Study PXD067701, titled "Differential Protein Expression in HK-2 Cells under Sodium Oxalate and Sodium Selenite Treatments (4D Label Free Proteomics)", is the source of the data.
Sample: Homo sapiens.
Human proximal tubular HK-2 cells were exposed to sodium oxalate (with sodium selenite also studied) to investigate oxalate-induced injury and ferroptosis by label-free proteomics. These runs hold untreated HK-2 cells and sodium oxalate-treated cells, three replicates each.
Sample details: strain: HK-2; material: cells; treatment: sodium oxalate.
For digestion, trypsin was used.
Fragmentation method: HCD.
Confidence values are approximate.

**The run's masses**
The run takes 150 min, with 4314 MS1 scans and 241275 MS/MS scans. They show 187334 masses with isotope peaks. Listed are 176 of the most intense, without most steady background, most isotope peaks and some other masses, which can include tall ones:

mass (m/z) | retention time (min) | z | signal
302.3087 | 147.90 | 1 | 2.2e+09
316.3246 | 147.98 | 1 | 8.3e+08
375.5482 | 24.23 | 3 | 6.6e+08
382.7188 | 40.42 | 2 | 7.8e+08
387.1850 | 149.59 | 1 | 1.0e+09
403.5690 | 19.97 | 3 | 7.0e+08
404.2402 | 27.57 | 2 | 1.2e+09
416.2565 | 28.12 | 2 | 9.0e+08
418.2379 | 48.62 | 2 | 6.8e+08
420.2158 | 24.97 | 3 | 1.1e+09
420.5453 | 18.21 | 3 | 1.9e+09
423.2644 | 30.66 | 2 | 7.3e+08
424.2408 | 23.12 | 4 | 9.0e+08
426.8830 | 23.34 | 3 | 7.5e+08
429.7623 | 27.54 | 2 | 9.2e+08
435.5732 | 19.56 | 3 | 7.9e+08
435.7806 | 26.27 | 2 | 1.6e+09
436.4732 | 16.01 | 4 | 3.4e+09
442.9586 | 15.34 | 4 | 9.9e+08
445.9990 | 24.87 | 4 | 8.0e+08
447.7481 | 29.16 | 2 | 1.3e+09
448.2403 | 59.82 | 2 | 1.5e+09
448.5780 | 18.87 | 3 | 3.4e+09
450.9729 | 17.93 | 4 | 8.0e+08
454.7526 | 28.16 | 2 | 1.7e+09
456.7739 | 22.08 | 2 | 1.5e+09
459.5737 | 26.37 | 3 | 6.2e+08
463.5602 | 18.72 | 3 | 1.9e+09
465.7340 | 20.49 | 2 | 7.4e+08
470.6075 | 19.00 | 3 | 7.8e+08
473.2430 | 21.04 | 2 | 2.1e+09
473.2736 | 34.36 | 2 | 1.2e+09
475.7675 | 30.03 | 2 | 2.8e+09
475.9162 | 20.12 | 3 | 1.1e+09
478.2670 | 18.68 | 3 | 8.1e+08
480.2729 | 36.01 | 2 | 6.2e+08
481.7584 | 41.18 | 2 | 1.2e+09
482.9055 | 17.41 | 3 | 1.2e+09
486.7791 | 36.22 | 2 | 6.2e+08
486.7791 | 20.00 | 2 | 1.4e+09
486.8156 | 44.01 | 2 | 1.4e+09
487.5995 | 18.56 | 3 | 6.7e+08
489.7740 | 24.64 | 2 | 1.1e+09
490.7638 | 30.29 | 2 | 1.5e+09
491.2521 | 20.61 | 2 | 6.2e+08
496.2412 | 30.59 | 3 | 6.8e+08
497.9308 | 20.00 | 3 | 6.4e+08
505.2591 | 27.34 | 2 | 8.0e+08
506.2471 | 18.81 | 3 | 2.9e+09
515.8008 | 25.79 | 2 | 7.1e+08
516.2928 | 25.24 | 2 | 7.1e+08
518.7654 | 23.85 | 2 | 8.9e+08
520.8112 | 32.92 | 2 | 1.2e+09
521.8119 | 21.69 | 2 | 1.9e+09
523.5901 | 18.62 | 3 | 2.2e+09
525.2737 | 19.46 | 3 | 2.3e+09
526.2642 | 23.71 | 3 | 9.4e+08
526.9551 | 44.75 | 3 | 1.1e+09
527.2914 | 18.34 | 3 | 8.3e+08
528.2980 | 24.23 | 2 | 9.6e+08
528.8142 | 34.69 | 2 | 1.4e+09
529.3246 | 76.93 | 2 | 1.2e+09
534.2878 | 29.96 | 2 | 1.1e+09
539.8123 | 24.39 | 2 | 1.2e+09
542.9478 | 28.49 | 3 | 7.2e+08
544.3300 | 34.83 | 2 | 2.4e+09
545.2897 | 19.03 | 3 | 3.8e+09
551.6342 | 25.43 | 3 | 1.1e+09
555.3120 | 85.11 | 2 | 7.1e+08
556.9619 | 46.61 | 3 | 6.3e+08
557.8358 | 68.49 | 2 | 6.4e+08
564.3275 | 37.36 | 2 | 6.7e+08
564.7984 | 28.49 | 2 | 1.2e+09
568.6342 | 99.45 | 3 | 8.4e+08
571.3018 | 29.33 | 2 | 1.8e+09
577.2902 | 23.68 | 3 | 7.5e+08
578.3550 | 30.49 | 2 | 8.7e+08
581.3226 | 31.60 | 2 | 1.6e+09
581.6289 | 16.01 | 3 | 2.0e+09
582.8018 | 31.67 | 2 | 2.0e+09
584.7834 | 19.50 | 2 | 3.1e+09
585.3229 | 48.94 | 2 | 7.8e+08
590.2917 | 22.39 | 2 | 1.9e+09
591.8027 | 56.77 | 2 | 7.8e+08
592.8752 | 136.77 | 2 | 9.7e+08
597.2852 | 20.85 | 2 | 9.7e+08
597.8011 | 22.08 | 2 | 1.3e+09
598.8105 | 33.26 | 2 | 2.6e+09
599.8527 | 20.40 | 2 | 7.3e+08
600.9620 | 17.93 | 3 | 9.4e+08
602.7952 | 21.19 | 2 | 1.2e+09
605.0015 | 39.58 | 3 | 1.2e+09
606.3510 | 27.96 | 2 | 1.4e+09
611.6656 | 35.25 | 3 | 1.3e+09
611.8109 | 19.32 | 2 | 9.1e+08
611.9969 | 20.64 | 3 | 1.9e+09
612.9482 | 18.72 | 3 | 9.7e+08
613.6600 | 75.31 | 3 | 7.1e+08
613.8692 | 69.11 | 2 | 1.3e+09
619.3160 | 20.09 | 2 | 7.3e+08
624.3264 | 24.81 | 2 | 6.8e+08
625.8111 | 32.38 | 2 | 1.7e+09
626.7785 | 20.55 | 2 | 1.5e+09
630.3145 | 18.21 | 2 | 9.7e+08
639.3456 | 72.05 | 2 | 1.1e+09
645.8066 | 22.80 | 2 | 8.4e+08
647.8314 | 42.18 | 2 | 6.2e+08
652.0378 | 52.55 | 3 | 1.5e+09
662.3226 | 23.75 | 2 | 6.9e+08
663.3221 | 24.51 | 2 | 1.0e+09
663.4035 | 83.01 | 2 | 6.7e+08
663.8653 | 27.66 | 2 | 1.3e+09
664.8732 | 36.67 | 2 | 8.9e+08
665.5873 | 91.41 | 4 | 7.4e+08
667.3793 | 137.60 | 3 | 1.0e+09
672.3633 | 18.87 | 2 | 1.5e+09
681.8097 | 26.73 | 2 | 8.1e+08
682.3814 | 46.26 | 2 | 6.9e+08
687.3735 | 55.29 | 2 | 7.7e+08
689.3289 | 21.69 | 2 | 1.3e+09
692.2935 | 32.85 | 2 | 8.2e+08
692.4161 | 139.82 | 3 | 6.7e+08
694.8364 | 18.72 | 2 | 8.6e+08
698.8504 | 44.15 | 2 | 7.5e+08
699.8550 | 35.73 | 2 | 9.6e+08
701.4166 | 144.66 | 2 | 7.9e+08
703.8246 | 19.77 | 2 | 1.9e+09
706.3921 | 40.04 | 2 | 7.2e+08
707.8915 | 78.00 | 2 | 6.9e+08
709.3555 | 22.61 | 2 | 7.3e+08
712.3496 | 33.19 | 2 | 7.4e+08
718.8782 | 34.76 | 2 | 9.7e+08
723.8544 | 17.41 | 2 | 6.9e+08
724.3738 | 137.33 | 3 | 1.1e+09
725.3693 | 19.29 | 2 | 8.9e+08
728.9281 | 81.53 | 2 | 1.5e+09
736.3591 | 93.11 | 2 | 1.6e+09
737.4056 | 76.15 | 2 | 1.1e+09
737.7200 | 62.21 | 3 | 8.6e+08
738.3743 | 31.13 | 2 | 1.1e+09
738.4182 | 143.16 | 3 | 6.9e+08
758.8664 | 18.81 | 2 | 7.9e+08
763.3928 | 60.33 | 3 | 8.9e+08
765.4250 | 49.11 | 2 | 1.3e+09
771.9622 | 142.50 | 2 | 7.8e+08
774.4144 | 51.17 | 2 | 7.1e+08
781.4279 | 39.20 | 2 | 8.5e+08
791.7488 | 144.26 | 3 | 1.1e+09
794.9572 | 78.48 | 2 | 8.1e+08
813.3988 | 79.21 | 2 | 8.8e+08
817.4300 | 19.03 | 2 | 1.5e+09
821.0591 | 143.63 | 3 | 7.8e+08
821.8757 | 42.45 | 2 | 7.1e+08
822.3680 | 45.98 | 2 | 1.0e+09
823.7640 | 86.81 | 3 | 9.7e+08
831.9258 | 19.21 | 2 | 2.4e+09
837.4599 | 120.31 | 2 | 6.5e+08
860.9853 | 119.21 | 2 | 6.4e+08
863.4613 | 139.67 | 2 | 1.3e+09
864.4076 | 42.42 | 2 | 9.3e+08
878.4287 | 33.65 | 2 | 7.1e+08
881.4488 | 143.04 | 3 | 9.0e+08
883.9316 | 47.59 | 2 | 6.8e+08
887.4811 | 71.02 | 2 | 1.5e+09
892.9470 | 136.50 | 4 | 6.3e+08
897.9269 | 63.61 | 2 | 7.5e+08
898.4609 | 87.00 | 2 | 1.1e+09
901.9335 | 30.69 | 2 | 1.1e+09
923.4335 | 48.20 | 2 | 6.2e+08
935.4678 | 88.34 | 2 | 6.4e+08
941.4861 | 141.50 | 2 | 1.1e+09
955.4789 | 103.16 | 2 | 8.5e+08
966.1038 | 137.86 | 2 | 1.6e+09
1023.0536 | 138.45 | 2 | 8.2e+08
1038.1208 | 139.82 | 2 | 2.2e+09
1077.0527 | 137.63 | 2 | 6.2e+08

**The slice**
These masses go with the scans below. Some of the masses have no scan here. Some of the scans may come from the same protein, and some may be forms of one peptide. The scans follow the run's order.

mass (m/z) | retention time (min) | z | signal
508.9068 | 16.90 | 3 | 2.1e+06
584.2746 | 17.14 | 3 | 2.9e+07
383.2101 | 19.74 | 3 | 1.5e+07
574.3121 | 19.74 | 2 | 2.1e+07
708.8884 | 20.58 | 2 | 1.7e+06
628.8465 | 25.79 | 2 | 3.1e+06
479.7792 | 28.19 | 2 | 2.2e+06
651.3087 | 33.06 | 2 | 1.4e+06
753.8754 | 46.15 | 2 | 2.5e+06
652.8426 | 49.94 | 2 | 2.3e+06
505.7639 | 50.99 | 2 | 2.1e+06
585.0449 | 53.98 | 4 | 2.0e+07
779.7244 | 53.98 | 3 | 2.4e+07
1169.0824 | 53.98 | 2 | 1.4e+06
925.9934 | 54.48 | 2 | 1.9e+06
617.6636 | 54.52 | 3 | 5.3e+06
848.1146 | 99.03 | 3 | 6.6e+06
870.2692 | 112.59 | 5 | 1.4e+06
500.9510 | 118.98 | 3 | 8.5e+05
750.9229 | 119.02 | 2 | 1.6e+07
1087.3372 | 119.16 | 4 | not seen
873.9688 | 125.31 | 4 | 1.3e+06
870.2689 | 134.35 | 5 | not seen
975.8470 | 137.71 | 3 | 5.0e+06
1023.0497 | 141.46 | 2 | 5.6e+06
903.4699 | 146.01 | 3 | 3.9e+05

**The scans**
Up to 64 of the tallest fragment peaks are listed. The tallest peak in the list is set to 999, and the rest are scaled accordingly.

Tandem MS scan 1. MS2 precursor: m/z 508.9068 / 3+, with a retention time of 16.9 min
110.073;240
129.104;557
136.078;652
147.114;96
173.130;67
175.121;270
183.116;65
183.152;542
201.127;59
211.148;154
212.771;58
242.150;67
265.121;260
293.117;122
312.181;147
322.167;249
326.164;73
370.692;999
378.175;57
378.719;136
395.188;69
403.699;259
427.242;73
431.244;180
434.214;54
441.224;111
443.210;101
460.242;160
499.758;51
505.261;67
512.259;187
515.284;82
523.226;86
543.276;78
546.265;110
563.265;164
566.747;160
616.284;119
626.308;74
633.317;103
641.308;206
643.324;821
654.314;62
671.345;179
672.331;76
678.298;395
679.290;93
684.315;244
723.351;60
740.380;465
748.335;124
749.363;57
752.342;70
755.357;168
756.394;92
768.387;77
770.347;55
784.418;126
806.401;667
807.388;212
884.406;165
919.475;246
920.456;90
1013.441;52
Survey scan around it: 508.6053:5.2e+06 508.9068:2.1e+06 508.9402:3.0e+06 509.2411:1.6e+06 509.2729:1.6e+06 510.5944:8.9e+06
Fragment matches: 175.121 (y1), 312.181 (y2), 441.224 (y3), 512.259 (y4), 641.308 (y5), 770.347 (y6), 684.315 (b5), 755.357 (b6), 378.175 (b6++), 884.406 (b7), 1013.441 (b8), 752.342 (y6-H2O), 326.164 (b2-NH3), 110.073 (immonium H)
Interpretation: WRPEDAEEAEHR [very strong]
Protein: Histone RNA hairpin-binding protein (SLBP, Q14493)

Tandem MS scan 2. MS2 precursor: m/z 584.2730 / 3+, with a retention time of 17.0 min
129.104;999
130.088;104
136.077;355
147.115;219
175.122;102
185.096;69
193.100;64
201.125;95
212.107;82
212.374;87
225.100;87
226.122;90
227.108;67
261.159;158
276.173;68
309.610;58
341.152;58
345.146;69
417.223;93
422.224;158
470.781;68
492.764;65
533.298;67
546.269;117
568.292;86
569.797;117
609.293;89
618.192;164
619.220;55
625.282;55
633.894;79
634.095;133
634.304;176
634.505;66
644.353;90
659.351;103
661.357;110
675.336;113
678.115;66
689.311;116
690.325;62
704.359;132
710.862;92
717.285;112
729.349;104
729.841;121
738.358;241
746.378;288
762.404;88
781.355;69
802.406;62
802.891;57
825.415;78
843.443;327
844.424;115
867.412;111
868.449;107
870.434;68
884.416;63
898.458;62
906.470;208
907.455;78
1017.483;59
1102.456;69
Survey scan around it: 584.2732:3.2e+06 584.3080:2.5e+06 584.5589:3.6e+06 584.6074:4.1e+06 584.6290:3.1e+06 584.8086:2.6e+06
Fragment matches: 147.115 (y1), 533.298 (y5), 661.357 (y6), 762.404 (y7), 906.470 (y9), 225.100 (b2), 618.192 (b5), 309.610 (b5++), 717.285 (b6), 129.104 (y1-H2O), 130.088 (y1-NH3), 201.125 (y4-NH3++), 1017.483 (y10-NH3), 689.311 (y13-H2O++)
Interpretation: SHMM(+15.99)DVQGSTQDSAIK [weak]; alternatively SHM(+15.99)MDVQGSTQDSAIK [weak]
These differ only in where the modification sits.
Protein: Protein disulfide-isomerase A4 (PDIA4, P13667)
Probably mixed in: KHHLQPENPGPGGAAPSLEQNR (4+), giving 175.122 (y1), 417.223 (y3), 546.269 (y4), 659.351 (y5), 843.443 (y7)

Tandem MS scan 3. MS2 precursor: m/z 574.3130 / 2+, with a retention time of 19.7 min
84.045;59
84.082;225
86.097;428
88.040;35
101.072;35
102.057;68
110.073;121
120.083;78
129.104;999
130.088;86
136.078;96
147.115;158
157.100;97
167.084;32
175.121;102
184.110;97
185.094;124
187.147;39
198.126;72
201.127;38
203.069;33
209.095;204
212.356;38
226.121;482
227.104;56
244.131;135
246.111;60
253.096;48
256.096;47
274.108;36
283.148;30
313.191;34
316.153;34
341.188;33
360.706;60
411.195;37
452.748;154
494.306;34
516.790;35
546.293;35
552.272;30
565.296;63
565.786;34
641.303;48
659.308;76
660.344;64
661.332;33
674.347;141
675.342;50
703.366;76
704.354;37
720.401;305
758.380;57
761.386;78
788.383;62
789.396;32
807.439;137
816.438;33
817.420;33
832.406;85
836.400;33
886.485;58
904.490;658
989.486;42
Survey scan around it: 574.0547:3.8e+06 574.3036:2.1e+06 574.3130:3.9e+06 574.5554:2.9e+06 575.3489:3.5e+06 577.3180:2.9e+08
Fragment matches: 147.115 (y1), 494.306 (y4), 720.401 (y6), 360.706 (y6++), 807.439 (y7), 904.490 (y8), 452.748 (y8++), 516.790 (y9++), 244.131 (b2), 341.188 (b3), 129.104 (y1-H2O), 130.088 (y1-NH3), 703.366 (y6-NH3), 886.485 (y8-H2O), 226.121 (b2-H2O), 227.104 (b2-NH3), 411.195 (b4-NH3), 88.040 (a1), 313.191 (a3), 565.296 (prec-H2O++), 659.308 (int. PSPETF), 84.045 (immonium E-H2O), 84.082 (immonium K-NH3), 102.057 (immonium E), 120.083 (immonium F)
Interpretation: DKPSPETFVK [very strong]
Protein: Very-long-chain 3-oxoacyl-CoA reductase (HSD17B12, Q53GQ0)

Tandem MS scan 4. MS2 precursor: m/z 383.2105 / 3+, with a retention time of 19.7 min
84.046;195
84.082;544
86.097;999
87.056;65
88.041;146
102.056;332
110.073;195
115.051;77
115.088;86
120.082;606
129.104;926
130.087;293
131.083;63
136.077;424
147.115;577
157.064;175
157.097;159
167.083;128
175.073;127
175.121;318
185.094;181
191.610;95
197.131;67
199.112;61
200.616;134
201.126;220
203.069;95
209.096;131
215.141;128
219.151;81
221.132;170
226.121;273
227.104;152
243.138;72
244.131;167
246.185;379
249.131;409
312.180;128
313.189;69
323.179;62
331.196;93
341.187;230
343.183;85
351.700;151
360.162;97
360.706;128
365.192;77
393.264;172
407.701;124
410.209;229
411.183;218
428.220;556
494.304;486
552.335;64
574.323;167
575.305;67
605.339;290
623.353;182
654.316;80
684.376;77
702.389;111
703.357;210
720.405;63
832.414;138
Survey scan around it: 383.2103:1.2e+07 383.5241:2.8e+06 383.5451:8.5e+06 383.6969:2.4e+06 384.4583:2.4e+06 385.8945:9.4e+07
The same neutral mass as scan 3, at another charge and at about the same time. Shared peaks include that scan's b2, b3, y1, y4, y6 and y6++.
Fragment matches: 147.115 (y1), 246.185 (y2), 197.131 (y3++), 494.304 (y4), 623.353 (y5), 312.180 (y5++), 720.405 (y6), 360.706 (y6++), 244.131 (b2), 341.187 (b3), 428.220 (b4), 654.316 (b6), 129.104 (y1-H2O), 130.087 (y1-NH3), 605.339 (y5-H2O), 702.389 (y6-H2O), 351.700 (y6-H2O++), 226.121 (b2-H2O), 227.104 (b2-NH3), 323.179 (b3-H2O), 410.209 (b4-H2O), 88.041 (a1), 313.189 (a3), 167.083 (int. PS-H2O), 185.094 (int. PS), 84.046 (immonium E-H2O), 84.082 (immonium K-NH3), 102.056 (immonium E), 120.082 (immonium F)
Interpretation: DKPSPETFVK [very strong]
Protein: Very-long-chain 3-oxoacyl-CoA reductase (HSD17B12, Q53GQ0)

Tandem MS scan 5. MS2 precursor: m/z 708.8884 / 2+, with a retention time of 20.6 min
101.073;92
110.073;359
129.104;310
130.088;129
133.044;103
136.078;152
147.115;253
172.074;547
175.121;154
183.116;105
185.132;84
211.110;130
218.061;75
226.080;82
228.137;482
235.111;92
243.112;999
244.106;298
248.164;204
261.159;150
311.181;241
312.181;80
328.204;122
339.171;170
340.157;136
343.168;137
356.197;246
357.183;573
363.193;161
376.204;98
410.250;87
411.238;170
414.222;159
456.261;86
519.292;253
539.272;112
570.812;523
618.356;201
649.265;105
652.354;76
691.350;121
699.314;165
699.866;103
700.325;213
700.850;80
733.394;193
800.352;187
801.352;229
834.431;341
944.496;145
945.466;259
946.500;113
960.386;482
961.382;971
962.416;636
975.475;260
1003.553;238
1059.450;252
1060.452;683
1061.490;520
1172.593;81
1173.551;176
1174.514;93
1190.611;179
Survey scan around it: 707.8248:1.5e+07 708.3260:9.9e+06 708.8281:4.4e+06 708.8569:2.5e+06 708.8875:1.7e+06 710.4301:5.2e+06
Fragment matches: 147.115 (y1), 261.159 (y3), 1003.553 (y10), 570.812 (y11++), 414.222 (b3), 129.104 (y1-H2O), 130.088 (y1-NH3), 101.073 (immonium Q), 110.073 (immonium H), 136.078 (immonium Y)
Interpretation: LYHGQTLETLGGK [moderate]
Protein: Transforming growth factor-beta-induced protein ig-h3 (TGFBI, Q15582), if the peptide is right

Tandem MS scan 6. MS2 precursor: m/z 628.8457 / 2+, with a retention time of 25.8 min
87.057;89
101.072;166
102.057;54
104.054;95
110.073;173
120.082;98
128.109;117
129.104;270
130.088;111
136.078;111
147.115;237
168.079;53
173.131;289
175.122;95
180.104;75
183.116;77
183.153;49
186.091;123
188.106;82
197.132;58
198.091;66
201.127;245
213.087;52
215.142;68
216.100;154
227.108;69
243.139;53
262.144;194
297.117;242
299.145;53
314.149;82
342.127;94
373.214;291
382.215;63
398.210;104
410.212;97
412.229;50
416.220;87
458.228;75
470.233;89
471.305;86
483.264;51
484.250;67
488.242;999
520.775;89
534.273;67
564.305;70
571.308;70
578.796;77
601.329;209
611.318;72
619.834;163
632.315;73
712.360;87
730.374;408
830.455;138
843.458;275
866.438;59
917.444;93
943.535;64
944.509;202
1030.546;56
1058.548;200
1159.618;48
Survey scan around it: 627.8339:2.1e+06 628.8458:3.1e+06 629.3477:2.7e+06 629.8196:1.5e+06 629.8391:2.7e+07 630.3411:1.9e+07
Fragment matches: 147.115 (y1), 373.214 (y3), 632.315 (y5), 830.455 (y7), 943.535 (y8), 186.091 (b2), 314.149 (b3), 129.104 (y1-H2O), 130.088 (y1-NH3), 483.264 (y4-H2O), 484.250 (y4-NH3), 168.079 (b2-H2O), 297.117 (b3-NH3), 410.212 (b4-NH3), 101.072 (a1), 619.834 (prec-H2O++), 102.057 (immonium E), 104.054 (immonium M)
Interpretation: QGQLVVMQPEK [very strong]
Protein: Protein disulfide-isomerase A4 (PDIA4, P13667)

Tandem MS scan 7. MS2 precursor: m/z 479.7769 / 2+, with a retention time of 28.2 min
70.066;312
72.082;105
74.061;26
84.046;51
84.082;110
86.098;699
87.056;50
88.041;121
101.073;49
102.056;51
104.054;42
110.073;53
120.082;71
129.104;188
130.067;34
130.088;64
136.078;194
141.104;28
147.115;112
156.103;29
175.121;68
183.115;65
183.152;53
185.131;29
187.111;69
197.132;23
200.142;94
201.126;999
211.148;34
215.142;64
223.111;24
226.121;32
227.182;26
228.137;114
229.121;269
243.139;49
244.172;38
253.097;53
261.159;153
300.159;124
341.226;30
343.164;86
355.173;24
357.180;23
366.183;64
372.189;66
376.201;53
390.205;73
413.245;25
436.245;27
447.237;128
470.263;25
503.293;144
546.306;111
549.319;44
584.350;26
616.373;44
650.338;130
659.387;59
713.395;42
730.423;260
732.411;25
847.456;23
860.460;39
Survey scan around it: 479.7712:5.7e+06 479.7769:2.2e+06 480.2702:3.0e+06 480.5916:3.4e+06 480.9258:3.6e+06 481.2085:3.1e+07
Fragment matches: 175.121 (y1), 376.201 (y4), 447.237 (y5), 546.306 (y6), 659.387 (y7), 730.423 (y8), 229.121 (b2), 300.159 (b3), 413.245 (b4), 713.395 (y8-NH3), 88.041 (a1), 201.126 (a2), 185.131 (int. IA), 228.137 (int. VAG), 72.082 (immonium V), 86.098 (immonium L/I)
Interpretation: DIALVAGGSR [very strong]
Protein: Large ribosomal subunit protein uL2m (MRPL2, Q5T653)

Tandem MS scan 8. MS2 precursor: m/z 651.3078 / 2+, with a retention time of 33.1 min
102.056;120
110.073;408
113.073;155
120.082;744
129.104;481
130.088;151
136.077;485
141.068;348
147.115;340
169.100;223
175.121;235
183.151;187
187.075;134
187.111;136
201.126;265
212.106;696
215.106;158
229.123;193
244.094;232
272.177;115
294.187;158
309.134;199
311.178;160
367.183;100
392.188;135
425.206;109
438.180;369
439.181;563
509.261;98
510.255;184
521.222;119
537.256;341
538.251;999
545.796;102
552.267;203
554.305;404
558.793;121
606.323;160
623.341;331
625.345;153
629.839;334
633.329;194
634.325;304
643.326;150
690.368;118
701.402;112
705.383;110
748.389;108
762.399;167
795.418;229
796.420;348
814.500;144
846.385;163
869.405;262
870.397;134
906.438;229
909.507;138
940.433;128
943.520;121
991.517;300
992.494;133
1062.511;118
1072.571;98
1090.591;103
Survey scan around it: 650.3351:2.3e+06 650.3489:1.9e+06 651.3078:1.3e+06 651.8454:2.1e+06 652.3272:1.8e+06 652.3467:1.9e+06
Fragment matches: 147.115 (y1), 425.206 (y3), 869.405 (y7), 940.433 (y8), 215.106 (b2), 129.104 (y1-H2O), 130.088 (y1-NH3), 187.111 (a2), 102.056 (immonium E), 120.082 (immonium F), 136.077 (immonium Y)
Interpretation: VDFASEDIYDK [moderate]
Protein: Very-long-chain 3-oxoacyl-CoA reductase (HSD17B12, Q53GQ0), if the peptide is right

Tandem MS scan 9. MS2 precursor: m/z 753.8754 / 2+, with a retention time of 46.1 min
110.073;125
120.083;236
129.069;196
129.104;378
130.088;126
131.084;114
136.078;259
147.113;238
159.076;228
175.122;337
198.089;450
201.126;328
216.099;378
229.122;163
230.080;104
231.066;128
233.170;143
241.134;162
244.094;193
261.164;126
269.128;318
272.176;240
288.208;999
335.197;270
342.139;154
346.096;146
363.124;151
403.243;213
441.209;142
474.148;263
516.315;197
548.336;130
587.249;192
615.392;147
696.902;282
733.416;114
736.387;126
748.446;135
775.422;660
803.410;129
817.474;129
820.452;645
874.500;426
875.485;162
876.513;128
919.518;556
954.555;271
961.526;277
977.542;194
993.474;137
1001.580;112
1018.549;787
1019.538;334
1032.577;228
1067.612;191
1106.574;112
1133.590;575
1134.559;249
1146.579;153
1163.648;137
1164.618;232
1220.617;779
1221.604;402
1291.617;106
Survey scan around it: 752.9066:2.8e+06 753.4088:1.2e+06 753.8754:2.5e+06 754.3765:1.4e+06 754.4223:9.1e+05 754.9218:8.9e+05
Fragment matches: 175.122 (y1), 288.208 (y2), 403.243 (y3), 516.315 (y4), 615.392 (y5), 775.422 (y6), 874.500 (y7), 961.526 (y8), 1018.549 (y9), 1133.590 (y10), 1220.617 (y11), 129.069 (b2), 216.099 (b3), 198.089 (b3-H2O), 269.128 (b4-H2O)
Interpretation: GASASDGSVC(+57.02)VLDLR [very strong]
Protein: F-box-like/WD repeat-containing protein TBL1XR1 (TBL1XR1, Q9BZK7) (or a close relative)

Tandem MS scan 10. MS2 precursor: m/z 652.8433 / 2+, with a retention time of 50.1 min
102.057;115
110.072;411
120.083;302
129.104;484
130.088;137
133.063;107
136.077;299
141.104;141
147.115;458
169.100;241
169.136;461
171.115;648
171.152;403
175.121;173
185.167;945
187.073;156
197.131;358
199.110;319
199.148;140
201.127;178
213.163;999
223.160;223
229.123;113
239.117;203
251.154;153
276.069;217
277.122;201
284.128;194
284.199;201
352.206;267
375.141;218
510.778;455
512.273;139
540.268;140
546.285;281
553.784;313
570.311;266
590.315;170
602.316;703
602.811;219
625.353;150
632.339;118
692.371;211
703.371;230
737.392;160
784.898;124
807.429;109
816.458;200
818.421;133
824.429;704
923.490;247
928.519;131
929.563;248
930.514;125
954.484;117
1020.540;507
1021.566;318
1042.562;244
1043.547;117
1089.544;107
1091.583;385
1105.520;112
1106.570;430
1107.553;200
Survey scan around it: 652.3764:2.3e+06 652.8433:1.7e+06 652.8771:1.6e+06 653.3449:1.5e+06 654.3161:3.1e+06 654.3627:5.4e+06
Fragment matches: 147.115 (y1), 1106.570 (y10), 553.784 (y10++), 602.316 (y11++), 199.110 (b2), 129.104 (y1-H2O), 130.088 (y1-NH3), 703.371 (y6-NH3), 1089.544 (y10-NH3), 171.115 (a2)
Interpretation: TPPMGTVM(+15.99)DVLK [weak]; alternatively TPPM(+15.99)GTVMDVLK [very weak]
These differ only in where the modification sits.
Protein: Transforming growth factor-beta-induced protein ig-h3 (TGFBI, Q15582), if the peptide is right

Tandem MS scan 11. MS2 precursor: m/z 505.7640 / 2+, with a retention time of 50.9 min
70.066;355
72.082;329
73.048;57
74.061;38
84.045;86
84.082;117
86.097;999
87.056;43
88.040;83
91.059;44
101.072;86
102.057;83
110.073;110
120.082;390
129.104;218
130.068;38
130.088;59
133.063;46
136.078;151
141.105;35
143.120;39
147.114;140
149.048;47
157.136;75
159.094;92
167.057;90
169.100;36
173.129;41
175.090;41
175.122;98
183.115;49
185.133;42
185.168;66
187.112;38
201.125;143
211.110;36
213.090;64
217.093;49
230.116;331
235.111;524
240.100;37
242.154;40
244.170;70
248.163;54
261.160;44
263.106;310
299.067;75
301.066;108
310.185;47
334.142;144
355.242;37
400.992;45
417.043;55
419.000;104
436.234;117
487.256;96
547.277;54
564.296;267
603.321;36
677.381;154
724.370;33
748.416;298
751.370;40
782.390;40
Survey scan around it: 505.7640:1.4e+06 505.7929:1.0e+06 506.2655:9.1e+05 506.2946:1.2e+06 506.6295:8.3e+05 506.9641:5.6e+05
Fragment matches: 175.122 (y1), 436.234 (y3), 564.296 (y4), 677.381 (y5), 748.416 (y6), 263.106 (b2), 334.142 (b3), 547.277 (y4-NH3), 88.040 (a1), 235.111 (a2), 242.154 (int. IQ), 84.045 (immonium Q-NH3), 86.097 (immonium L/I), 87.056 (immonium N), 101.072 (immonium Q), 120.082 (immonium F)
Interpretation: DFAIQFNR [strong]
Protein: AP-1 complex subunit beta-1 (AP1B1, Q10567)

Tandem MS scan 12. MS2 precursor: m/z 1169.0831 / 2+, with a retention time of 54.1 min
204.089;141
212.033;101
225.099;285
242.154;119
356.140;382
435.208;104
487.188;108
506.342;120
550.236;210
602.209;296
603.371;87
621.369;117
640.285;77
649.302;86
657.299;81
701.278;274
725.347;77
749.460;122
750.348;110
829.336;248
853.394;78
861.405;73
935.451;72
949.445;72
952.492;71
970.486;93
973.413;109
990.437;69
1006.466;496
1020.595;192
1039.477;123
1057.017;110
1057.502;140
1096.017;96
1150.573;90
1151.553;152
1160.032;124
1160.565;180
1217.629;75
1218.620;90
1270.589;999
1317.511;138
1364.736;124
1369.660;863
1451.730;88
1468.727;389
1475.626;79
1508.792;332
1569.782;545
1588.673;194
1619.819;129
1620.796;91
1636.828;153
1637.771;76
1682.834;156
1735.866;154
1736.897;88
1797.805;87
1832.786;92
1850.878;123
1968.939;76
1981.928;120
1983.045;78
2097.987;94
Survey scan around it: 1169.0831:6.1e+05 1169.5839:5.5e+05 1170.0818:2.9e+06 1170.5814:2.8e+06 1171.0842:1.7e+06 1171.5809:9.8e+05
Fragment matches: 506.342 (y4), 621.369 (y5), 749.460 (y6), 1020.595 (y9), 1364.736 (y12), 1508.792 (y14), 1636.828 (y15), 1057.017 (y19++), 225.099 (b2), 356.140 (b3), 487.188 (b4), 602.209 (b5), 701.278 (b6), 829.336 (b7), 1317.511 (b12), 1588.673 (b15), 1039.477 (b19++), 1096.017 (b20++), 1619.819 (y15-NH3), 1160.565 (prec-NH3++)
Interpretation: SHMMDVQGSTQDSAIKDFVLK [very strong]
Protein: Protein disulfide-isomerase A4 (PDIA4, P13667)

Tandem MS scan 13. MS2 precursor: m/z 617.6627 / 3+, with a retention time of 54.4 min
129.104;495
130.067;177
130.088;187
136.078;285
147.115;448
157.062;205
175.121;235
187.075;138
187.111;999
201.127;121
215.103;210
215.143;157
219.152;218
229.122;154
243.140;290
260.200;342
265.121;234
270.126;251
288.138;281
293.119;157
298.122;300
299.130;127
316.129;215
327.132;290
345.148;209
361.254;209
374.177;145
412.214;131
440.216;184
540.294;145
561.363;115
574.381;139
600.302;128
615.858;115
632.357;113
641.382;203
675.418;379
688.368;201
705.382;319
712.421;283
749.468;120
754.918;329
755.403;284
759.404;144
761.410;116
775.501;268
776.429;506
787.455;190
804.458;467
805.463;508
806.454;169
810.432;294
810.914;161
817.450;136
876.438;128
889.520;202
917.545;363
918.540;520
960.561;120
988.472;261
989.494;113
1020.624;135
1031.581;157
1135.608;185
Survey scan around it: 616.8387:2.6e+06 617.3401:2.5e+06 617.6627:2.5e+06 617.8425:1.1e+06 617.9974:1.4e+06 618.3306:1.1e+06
Fragment matches: 147.115 (y1), 260.200 (y2), 749.468 (y6), 1020.624 (y9), 632.357 (y11++), 754.918 (y14++), 215.103 (b2), 129.104 (y1-H2O), 130.088 (y1-NH3), 810.432 (y15-NH3++), 187.111 (a2)
Interpretation: DVQGSTQDSAIKDFVLK [strong]
Protein: Protein disulfide-isomerase A4 (PDIA4, P13667)

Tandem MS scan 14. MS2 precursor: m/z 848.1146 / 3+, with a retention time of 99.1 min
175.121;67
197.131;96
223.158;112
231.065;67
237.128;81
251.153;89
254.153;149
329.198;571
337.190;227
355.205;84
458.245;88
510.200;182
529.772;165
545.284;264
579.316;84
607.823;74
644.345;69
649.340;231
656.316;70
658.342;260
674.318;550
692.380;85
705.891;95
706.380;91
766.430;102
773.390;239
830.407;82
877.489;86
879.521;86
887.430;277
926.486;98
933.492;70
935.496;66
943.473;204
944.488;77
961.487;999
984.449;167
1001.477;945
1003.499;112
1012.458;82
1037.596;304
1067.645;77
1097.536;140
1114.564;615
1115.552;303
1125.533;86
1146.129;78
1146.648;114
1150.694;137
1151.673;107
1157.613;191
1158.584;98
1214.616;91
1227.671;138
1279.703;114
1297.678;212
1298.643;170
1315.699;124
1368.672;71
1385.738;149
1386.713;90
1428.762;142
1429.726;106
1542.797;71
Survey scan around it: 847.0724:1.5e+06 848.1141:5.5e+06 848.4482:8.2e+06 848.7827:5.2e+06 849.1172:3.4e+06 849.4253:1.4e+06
Fragment matches: 175.121 (y1), 329.198 (y3), 458.245 (y4), 674.318 (y6), 773.390 (y7), 887.430 (y8), 1001.477 (y9), 1114.564 (y10), 1385.738 (y13), 510.200 (b5), 961.487 (b10), 529.772 (b11++), 1157.613 (b12), 579.316 (b12++), 1214.616 (b13), 607.823 (b13++), 1315.699 (b14), 658.342 (b14++), 1428.762 (b15), 656.316 (y6-H2O), 984.449 (y9-NH3), 1097.536 (y10-NH3), 943.473 (b10-H2O), 1297.678 (b14-H2O), 649.340 (b14-H2O++), 705.891 (b15-H2O++), 926.486 (b19-NH3++), 933.492 (a10), 197.131 (int. PV), 254.153 (int. PVG), 355.205 (int. PVGT)
Interpretation: EGDAHPLGALPVGTLINNVESEPGR [very strong]
Protein: Large ribosomal subunit protein uL2m (MRPL2, Q5T653)

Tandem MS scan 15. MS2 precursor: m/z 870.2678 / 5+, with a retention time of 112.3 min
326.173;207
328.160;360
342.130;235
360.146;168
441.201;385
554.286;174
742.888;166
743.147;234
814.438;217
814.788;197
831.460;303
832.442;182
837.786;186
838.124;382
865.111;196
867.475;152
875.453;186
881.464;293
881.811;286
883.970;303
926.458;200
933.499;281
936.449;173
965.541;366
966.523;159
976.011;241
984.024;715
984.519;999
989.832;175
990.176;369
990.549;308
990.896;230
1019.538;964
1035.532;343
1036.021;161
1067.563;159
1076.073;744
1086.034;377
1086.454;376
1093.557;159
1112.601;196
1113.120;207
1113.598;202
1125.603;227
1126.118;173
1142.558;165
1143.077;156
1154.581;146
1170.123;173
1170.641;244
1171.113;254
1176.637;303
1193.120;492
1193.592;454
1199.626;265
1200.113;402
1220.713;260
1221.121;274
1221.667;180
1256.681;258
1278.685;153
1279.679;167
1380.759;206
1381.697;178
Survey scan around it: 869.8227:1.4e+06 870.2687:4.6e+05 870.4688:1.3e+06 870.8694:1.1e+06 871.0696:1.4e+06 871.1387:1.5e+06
Fragment matches: 1193.592 (y10), 867.475 (y15++), 1113.120 (y20++), 1170.123 (y21++), 837.786 (y23+++), 881.464 (y24+++), 1278.685 (y35+++), 328.160 (b3), 984.519 (b9), 1076.073 (y19-NH3++), 326.173 (int. EPV), 342.130 (int. EPD), 838.124 (y23+++ 13C)
Interpretation: NNVVSVNKEPVAEPDIMATNGVVHVITNVLQPPAN(+0.98)RPQER [very weak]; alternatively NNVVSVNKEPVAEPDIMATNGVVHVITN(+0.98)VLQPPANRPQER [very weak]; alternatively NNVVSVNKEPVAEPDIMATN(+0.98)GVVHVITNVLQPPANRPQER [very weak]; alternatively NNVVSVNKEPVAEPDIMATNGVVHVITNVLQ(+0.98)PPANRPQER [very weak]
These differ only in where the modification sits.
Protein: Transforming growth factor-beta-induced protein ig-h3 (TGFBI, Q15582), if the peptide is right

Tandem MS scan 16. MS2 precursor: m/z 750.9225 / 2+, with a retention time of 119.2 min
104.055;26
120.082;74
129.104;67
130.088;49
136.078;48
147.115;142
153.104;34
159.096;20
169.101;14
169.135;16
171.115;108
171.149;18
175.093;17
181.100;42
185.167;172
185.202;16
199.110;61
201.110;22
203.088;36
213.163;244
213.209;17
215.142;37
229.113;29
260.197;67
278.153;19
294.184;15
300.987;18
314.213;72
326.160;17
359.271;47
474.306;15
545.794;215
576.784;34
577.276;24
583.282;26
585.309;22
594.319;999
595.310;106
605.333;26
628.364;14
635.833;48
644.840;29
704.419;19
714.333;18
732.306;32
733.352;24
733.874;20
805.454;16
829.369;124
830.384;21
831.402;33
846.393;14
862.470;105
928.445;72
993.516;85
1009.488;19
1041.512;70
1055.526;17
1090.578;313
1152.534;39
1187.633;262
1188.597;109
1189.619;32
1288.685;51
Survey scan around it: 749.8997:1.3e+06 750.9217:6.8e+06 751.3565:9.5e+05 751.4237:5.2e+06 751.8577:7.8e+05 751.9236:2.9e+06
Fragment matches: 147.115 (y1), 260.197 (y2), 359.271 (y3), 474.306 (y4), 605.333 (y5), 704.419 (y6), 805.454 (y7), 862.470 (y8), 993.516 (y9), 1090.578 (y10), 545.794 (y10++), 1187.633 (y11), 594.319 (y11++), 1288.685 (y12), 644.840 (y12++), 213.163 (b2), 314.213 (b3), 129.104 (y1-H2O), 130.088 (y1-NH3), 585.309 (y11-H2O++), 635.833 (y12-H2O++), 185.167 (a2), 171.115 (int. TP-CO), 181.100 (int. TP-H2O), 199.110 (int. TP), 215.142 (int. LT), 326.160 (int. PPM), 104.055 (immonium M)
Interpretation: VLTPPMGTVMDVLK [very strong]
Protein: Transforming growth factor-beta-induced protein ig-h3 (TGFBI, Q15582)

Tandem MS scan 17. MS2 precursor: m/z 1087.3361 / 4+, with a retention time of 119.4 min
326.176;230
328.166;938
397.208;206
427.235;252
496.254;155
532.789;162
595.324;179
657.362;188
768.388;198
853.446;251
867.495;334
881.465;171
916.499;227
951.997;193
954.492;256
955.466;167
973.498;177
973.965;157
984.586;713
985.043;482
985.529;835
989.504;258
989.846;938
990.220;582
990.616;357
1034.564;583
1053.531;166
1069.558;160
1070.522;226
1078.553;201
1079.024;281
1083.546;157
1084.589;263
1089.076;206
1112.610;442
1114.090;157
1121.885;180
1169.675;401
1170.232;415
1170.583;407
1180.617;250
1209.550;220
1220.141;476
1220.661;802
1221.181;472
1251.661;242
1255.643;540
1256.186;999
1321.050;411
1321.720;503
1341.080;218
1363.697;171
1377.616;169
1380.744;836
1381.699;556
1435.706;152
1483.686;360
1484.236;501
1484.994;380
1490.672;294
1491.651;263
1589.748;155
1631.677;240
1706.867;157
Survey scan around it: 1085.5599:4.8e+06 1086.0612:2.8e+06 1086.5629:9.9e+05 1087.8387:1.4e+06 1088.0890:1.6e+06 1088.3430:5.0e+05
Fragment matches: 532.789 (y9++), 916.499 (y16++), 985.043 (y17++), 1034.564 (y18++), 1112.610 (y20++), 1220.141 (y22++), 328.166 (b3), 427.235 (b4), 1180.617 (b11), 1251.661 (b12), 853.446 (b16++), 954.492 (b18++), 496.254 (b5-H2O), 595.324 (b6-H2O), 1363.697 (b13-NH3), 1053.531 (b20-NH3++), 397.208 (int. EPVA)
Interpretation: NNVVSVNKEPVAEPDIMATNGVVHVITNVLQPPANRPQER [strong]
Protein: Transforming growth factor-beta-induced protein ig-h3 (TGFBI, Q15582)

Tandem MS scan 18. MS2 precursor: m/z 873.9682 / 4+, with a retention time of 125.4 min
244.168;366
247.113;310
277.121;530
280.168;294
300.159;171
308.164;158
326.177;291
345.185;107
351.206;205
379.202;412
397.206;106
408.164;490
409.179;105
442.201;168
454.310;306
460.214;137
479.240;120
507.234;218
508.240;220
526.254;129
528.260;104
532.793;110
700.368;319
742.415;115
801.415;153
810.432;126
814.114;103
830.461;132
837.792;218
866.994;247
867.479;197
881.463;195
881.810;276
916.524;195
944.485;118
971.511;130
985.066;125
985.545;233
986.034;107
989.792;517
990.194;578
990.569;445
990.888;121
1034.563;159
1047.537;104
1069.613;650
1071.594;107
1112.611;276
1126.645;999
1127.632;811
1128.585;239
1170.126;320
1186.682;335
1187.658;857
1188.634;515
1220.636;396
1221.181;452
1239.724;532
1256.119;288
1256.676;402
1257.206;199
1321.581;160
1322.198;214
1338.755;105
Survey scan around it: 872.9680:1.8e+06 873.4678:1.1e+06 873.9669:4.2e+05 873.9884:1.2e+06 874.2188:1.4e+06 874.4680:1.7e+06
Compared with scan 17, this peptide measures about 853.47 Da lighter. The peaks in common include that scan's y9++, y18++ and y20++.
Fragment matches: 532.793 (y9++), 810.432 (y14++), 916.524 (y16++), 1034.563 (y18++), 1112.611 (y20++), 1170.126 (y21++), 1220.636 (y22++), 814.114 (y22+++), 837.792 (y23+++), 881.463 (y24+++), 326.177 (b3), 397.206 (b4), 526.254 (b5), 1047.537 (y9-NH3), 801.415 (y14-H2O++), 308.164 (b3-H2O), 379.202 (b4-H2O), 508.240 (b5-H2O)
Interpretation: EPVAEPDIMATN(+0.98)GVVHVITNVLQPPANRPQER [moderate]
Protein: Transforming growth factor-beta-induced protein ig-h3 (TGFBI, Q15582), if the peptide is right

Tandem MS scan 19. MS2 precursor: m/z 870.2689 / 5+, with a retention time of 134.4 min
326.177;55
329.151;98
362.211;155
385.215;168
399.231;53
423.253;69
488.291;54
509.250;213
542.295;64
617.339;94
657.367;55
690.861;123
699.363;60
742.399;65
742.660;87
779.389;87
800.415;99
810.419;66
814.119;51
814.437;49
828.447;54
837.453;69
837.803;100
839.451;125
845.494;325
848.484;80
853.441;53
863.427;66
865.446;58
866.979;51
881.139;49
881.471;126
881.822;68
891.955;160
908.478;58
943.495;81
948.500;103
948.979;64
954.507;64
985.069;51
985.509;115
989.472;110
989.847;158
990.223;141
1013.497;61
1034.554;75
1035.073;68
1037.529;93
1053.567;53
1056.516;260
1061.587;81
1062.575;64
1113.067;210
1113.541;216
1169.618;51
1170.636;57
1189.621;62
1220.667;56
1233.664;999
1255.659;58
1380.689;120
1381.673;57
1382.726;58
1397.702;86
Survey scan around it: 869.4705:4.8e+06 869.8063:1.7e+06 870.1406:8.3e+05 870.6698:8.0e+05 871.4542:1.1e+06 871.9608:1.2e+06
Fragment matches: 810.419 (y14++), 866.979 (y15++), 1034.554 (y18++), 1220.667 (y22++), 814.119 (y22+++), 881.471 (y24+++), 989.847 (y27+++), 1380.689 (b13), 690.861 (b13++), 853.441 (b16++), 837.453 (b8-H2O), 1233.664 (b12-H2O), 617.339 (b12-H2O++)
Interpretation: NNVVSVNKEPVAEPDIMATN(+0.98)GVVHVITNVLQPPANRPQER [very weak]; alternatively NN(+0.98)VVSVNKEPVAEPDIMATNGVVHVITNVLQPPANRPQER [very weak]; alternatively N(+0.98)NVVSVNKEPVAEPDIMATNGVVHVITNVLQPPANRPQER [very weak]
These differ only in where the modification sits.
Protein: Transforming growth factor-beta-induced protein ig-h3 (TGFBI, Q15582), if the peptide is right

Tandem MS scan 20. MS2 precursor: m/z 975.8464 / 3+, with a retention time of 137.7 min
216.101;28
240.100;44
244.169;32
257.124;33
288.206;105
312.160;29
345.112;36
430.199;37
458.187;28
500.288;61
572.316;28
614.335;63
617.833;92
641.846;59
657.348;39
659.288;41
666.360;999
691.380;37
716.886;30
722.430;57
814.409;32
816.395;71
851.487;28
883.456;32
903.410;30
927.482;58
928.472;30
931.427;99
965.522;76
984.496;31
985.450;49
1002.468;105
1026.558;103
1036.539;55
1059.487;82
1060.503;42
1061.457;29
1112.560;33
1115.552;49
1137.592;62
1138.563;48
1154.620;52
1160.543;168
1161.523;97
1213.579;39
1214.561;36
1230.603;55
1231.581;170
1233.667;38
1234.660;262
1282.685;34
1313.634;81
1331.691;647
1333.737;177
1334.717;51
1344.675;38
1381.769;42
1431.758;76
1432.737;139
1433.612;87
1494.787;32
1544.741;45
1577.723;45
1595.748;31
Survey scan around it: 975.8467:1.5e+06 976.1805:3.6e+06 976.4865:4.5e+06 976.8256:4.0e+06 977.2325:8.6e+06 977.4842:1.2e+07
Fragment matches: 288.206 (y2), 500.288 (y4), 614.335 (y5), 816.395 (y7), 931.427 (y8), 1059.487 (y9), 1160.543 (y10), 1231.581 (y11), 1344.675 (y12), 814.409 (b7), 927.482 (b8), 1026.558 (b9), 1154.620 (b10), 1282.685 (b11), 641.846 (b11++), 1381.769 (b12), 691.380 (b12++), 1213.579 (y11-H2O), 1214.561 (y11-NH3), 1112.560 (y20-NH3++), 1137.592 (b10-NH3)
Interpretation: KPTETQELVQQVLSLATQDSDNPDLR [very strong]
Protein: AP-1 complex subunit beta-1 (AP1B1, Q10567)

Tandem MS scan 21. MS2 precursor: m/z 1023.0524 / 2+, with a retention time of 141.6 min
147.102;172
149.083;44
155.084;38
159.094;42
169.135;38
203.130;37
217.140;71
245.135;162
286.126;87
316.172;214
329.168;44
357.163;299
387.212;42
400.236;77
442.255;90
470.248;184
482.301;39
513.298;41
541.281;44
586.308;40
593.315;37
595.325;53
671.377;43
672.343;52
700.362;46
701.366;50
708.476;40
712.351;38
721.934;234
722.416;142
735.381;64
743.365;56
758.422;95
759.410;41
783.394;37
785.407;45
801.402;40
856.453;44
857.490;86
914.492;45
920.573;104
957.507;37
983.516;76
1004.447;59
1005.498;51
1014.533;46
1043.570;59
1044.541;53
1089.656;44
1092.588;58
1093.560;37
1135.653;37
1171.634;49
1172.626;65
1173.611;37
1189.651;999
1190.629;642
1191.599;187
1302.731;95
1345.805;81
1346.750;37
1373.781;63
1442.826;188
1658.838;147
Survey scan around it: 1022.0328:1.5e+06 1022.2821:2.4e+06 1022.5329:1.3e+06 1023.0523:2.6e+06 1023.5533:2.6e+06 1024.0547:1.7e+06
Fragment matches: 735.381 (y6), 1092.588 (y9), 1189.651 (y10), 595.325 (y10++), 1302.731 (y11), 1373.781 (y12), 245.135 (b2), 316.172 (b3), 387.212 (b4), 541.281 (b6), 743.365 (b8), 856.453 (b9), 1171.634 (y10-H2O), 1172.626 (y10-NH3), 957.507 (y18-H2O++), 217.140 (a2), 1014.533 (prec-NH3++), 286.126 (int. PGM), 357.163 (int. APGM), 470.248 (int. PGMAI), 586.308 (int. PPFIM), 700.362 (int. PPFIMN)
Interpretation: LMAAPGMAIPPFIMNTLEK [strong]
Protein: Sideroflexin-1 (SFXN1, Q9H9B4)

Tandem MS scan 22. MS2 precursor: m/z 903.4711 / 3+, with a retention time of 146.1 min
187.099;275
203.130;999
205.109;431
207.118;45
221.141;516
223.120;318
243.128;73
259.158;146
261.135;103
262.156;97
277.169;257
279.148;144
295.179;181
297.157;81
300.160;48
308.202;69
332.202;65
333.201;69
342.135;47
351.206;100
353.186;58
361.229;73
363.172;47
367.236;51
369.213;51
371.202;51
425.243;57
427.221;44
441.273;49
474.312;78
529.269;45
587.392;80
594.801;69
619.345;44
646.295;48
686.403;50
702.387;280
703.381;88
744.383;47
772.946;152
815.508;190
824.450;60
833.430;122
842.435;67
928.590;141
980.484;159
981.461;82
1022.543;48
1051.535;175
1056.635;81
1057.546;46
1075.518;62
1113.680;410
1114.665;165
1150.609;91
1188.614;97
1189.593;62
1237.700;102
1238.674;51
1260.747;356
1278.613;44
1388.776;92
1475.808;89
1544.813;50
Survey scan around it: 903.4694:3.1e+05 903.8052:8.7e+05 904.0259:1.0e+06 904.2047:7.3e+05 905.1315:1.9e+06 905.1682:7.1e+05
Fragment matches: 980.484 (y8), 646.295 (b6), 1075.518 (b10), 1188.614 (b11)
Interpretation: TGC(+57.02)VDLTITNLLEGAVAFMPEDITK [weak]
Protein: Lipid droplet-regulating VLDL assembly factor AUP1 (AUP1, Q9Y679), if the peptide is right

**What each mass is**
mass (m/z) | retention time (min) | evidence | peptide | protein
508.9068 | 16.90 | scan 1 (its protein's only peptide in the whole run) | WRPEDAEEAEHR | SLBP (rests on one peptide)
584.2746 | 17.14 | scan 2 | SHMM(+15.99)DVQGSTQDSAIK (site uncertain) | PDIA4
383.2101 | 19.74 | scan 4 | DKPSPETFVK | HSD17B12
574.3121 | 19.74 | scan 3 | DKPSPETFVK | HSD17B12
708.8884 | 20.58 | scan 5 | LYHGQTLETLGGK (uncertain) | TGFBI, if the peptide is right
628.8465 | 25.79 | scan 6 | QGQLVVMQPEK | PDIA4
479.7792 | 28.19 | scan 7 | DIALVAGGSR | MRPL2
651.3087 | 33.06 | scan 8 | VDFASEDIYDK (uncertain) | HSD17B12, if the peptide is right
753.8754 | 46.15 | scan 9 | GASASDGSVC(+57.02)VLDLR | TBL1XR1 (or a close relative)
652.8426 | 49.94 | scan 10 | TPPMGTVM(+15.99)DVLK (only a guess) | TGFBI, if the peptide is right
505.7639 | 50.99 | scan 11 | DFAIQFNR | AP1B1
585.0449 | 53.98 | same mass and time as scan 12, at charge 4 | SHMMDVQGSTQDSAIKDFVLK | PDIA4
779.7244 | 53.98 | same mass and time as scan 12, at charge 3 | SHMMDVQGSTQDSAIKDFVLK | PDIA4
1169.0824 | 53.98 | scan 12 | SHMMDVQGSTQDSAIKDFVLK | PDIA4
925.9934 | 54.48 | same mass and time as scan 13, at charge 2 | DVQGSTQDSAIKDFVLK | PDIA4
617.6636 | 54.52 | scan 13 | DVQGSTQDSAIKDFVLK | PDIA4
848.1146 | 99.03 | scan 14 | EGDAHPLGALPVGTLINNVESEPGR | MRPL2
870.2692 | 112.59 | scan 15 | NNVVSVNKEPVAEPDIMATNGVVHVITNVLQPPAN(+0.98)RPQER (only a guess) | TGFBI, if the peptide is right
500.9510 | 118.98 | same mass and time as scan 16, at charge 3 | VLTPPMGTVMDVLK | TGFBI
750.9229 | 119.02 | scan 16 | VLTPPMGTVMDVLK | TGFBI
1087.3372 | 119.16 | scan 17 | NNVVSVNKEPVAEPDIMATNGVVHVITNVLQPPANRPQER | TGFBI
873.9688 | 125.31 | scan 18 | EPVAEPDIMATN(+0.98)GVVHVITNVLQPPANRPQER (uncertain) | TGFBI, if the peptide is right
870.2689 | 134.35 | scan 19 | NNVVSVNKEPVAEPDIMATN(+0.98)GVVHVITNVLQPPANRPQER (only a guess) | TGFBI, if the peptide is right
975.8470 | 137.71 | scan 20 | KPTETQELVQQVLSLATQDSDNPDLR | AP1B1
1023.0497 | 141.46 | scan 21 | LMAAPGMAIPPFIMNTLEK | SFXN1
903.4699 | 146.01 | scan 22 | TGC(+57.02)VDLTITNLLEGAVAFMPEDITK (uncertain) | AUP1, if the peptide is right

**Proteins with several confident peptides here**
- Scans 2, 6, 12 and 13: 4 peptides of Protein disulfide-isomerase A4 (PDIA4, P13667). These scans cover residues 352-362 and 371-391 of its 645 residues.
- Scans 7 and 14: 2 peptides of Large ribosomal subunit protein uL2m (MRPL2, Q5T653). These scans cover residues 138-147 and 178-202 of its 305 residues.
- Scans 11 and 20: 2 peptides of AP-1 complex subunit beta-1 (AP1B1, Q10567). These scans cover residues 495-520 and 761-768 of its 949 residues.
- Scans 16 and 17: 2 peptides of Transforming growth factor-beta-induced protein ig-h3 (TGFBI, Q15582). These scans cover residues 497-510 and 603-642 of its 683 residues. Scans 5, 10, 15, 18 and 19 may belong here too.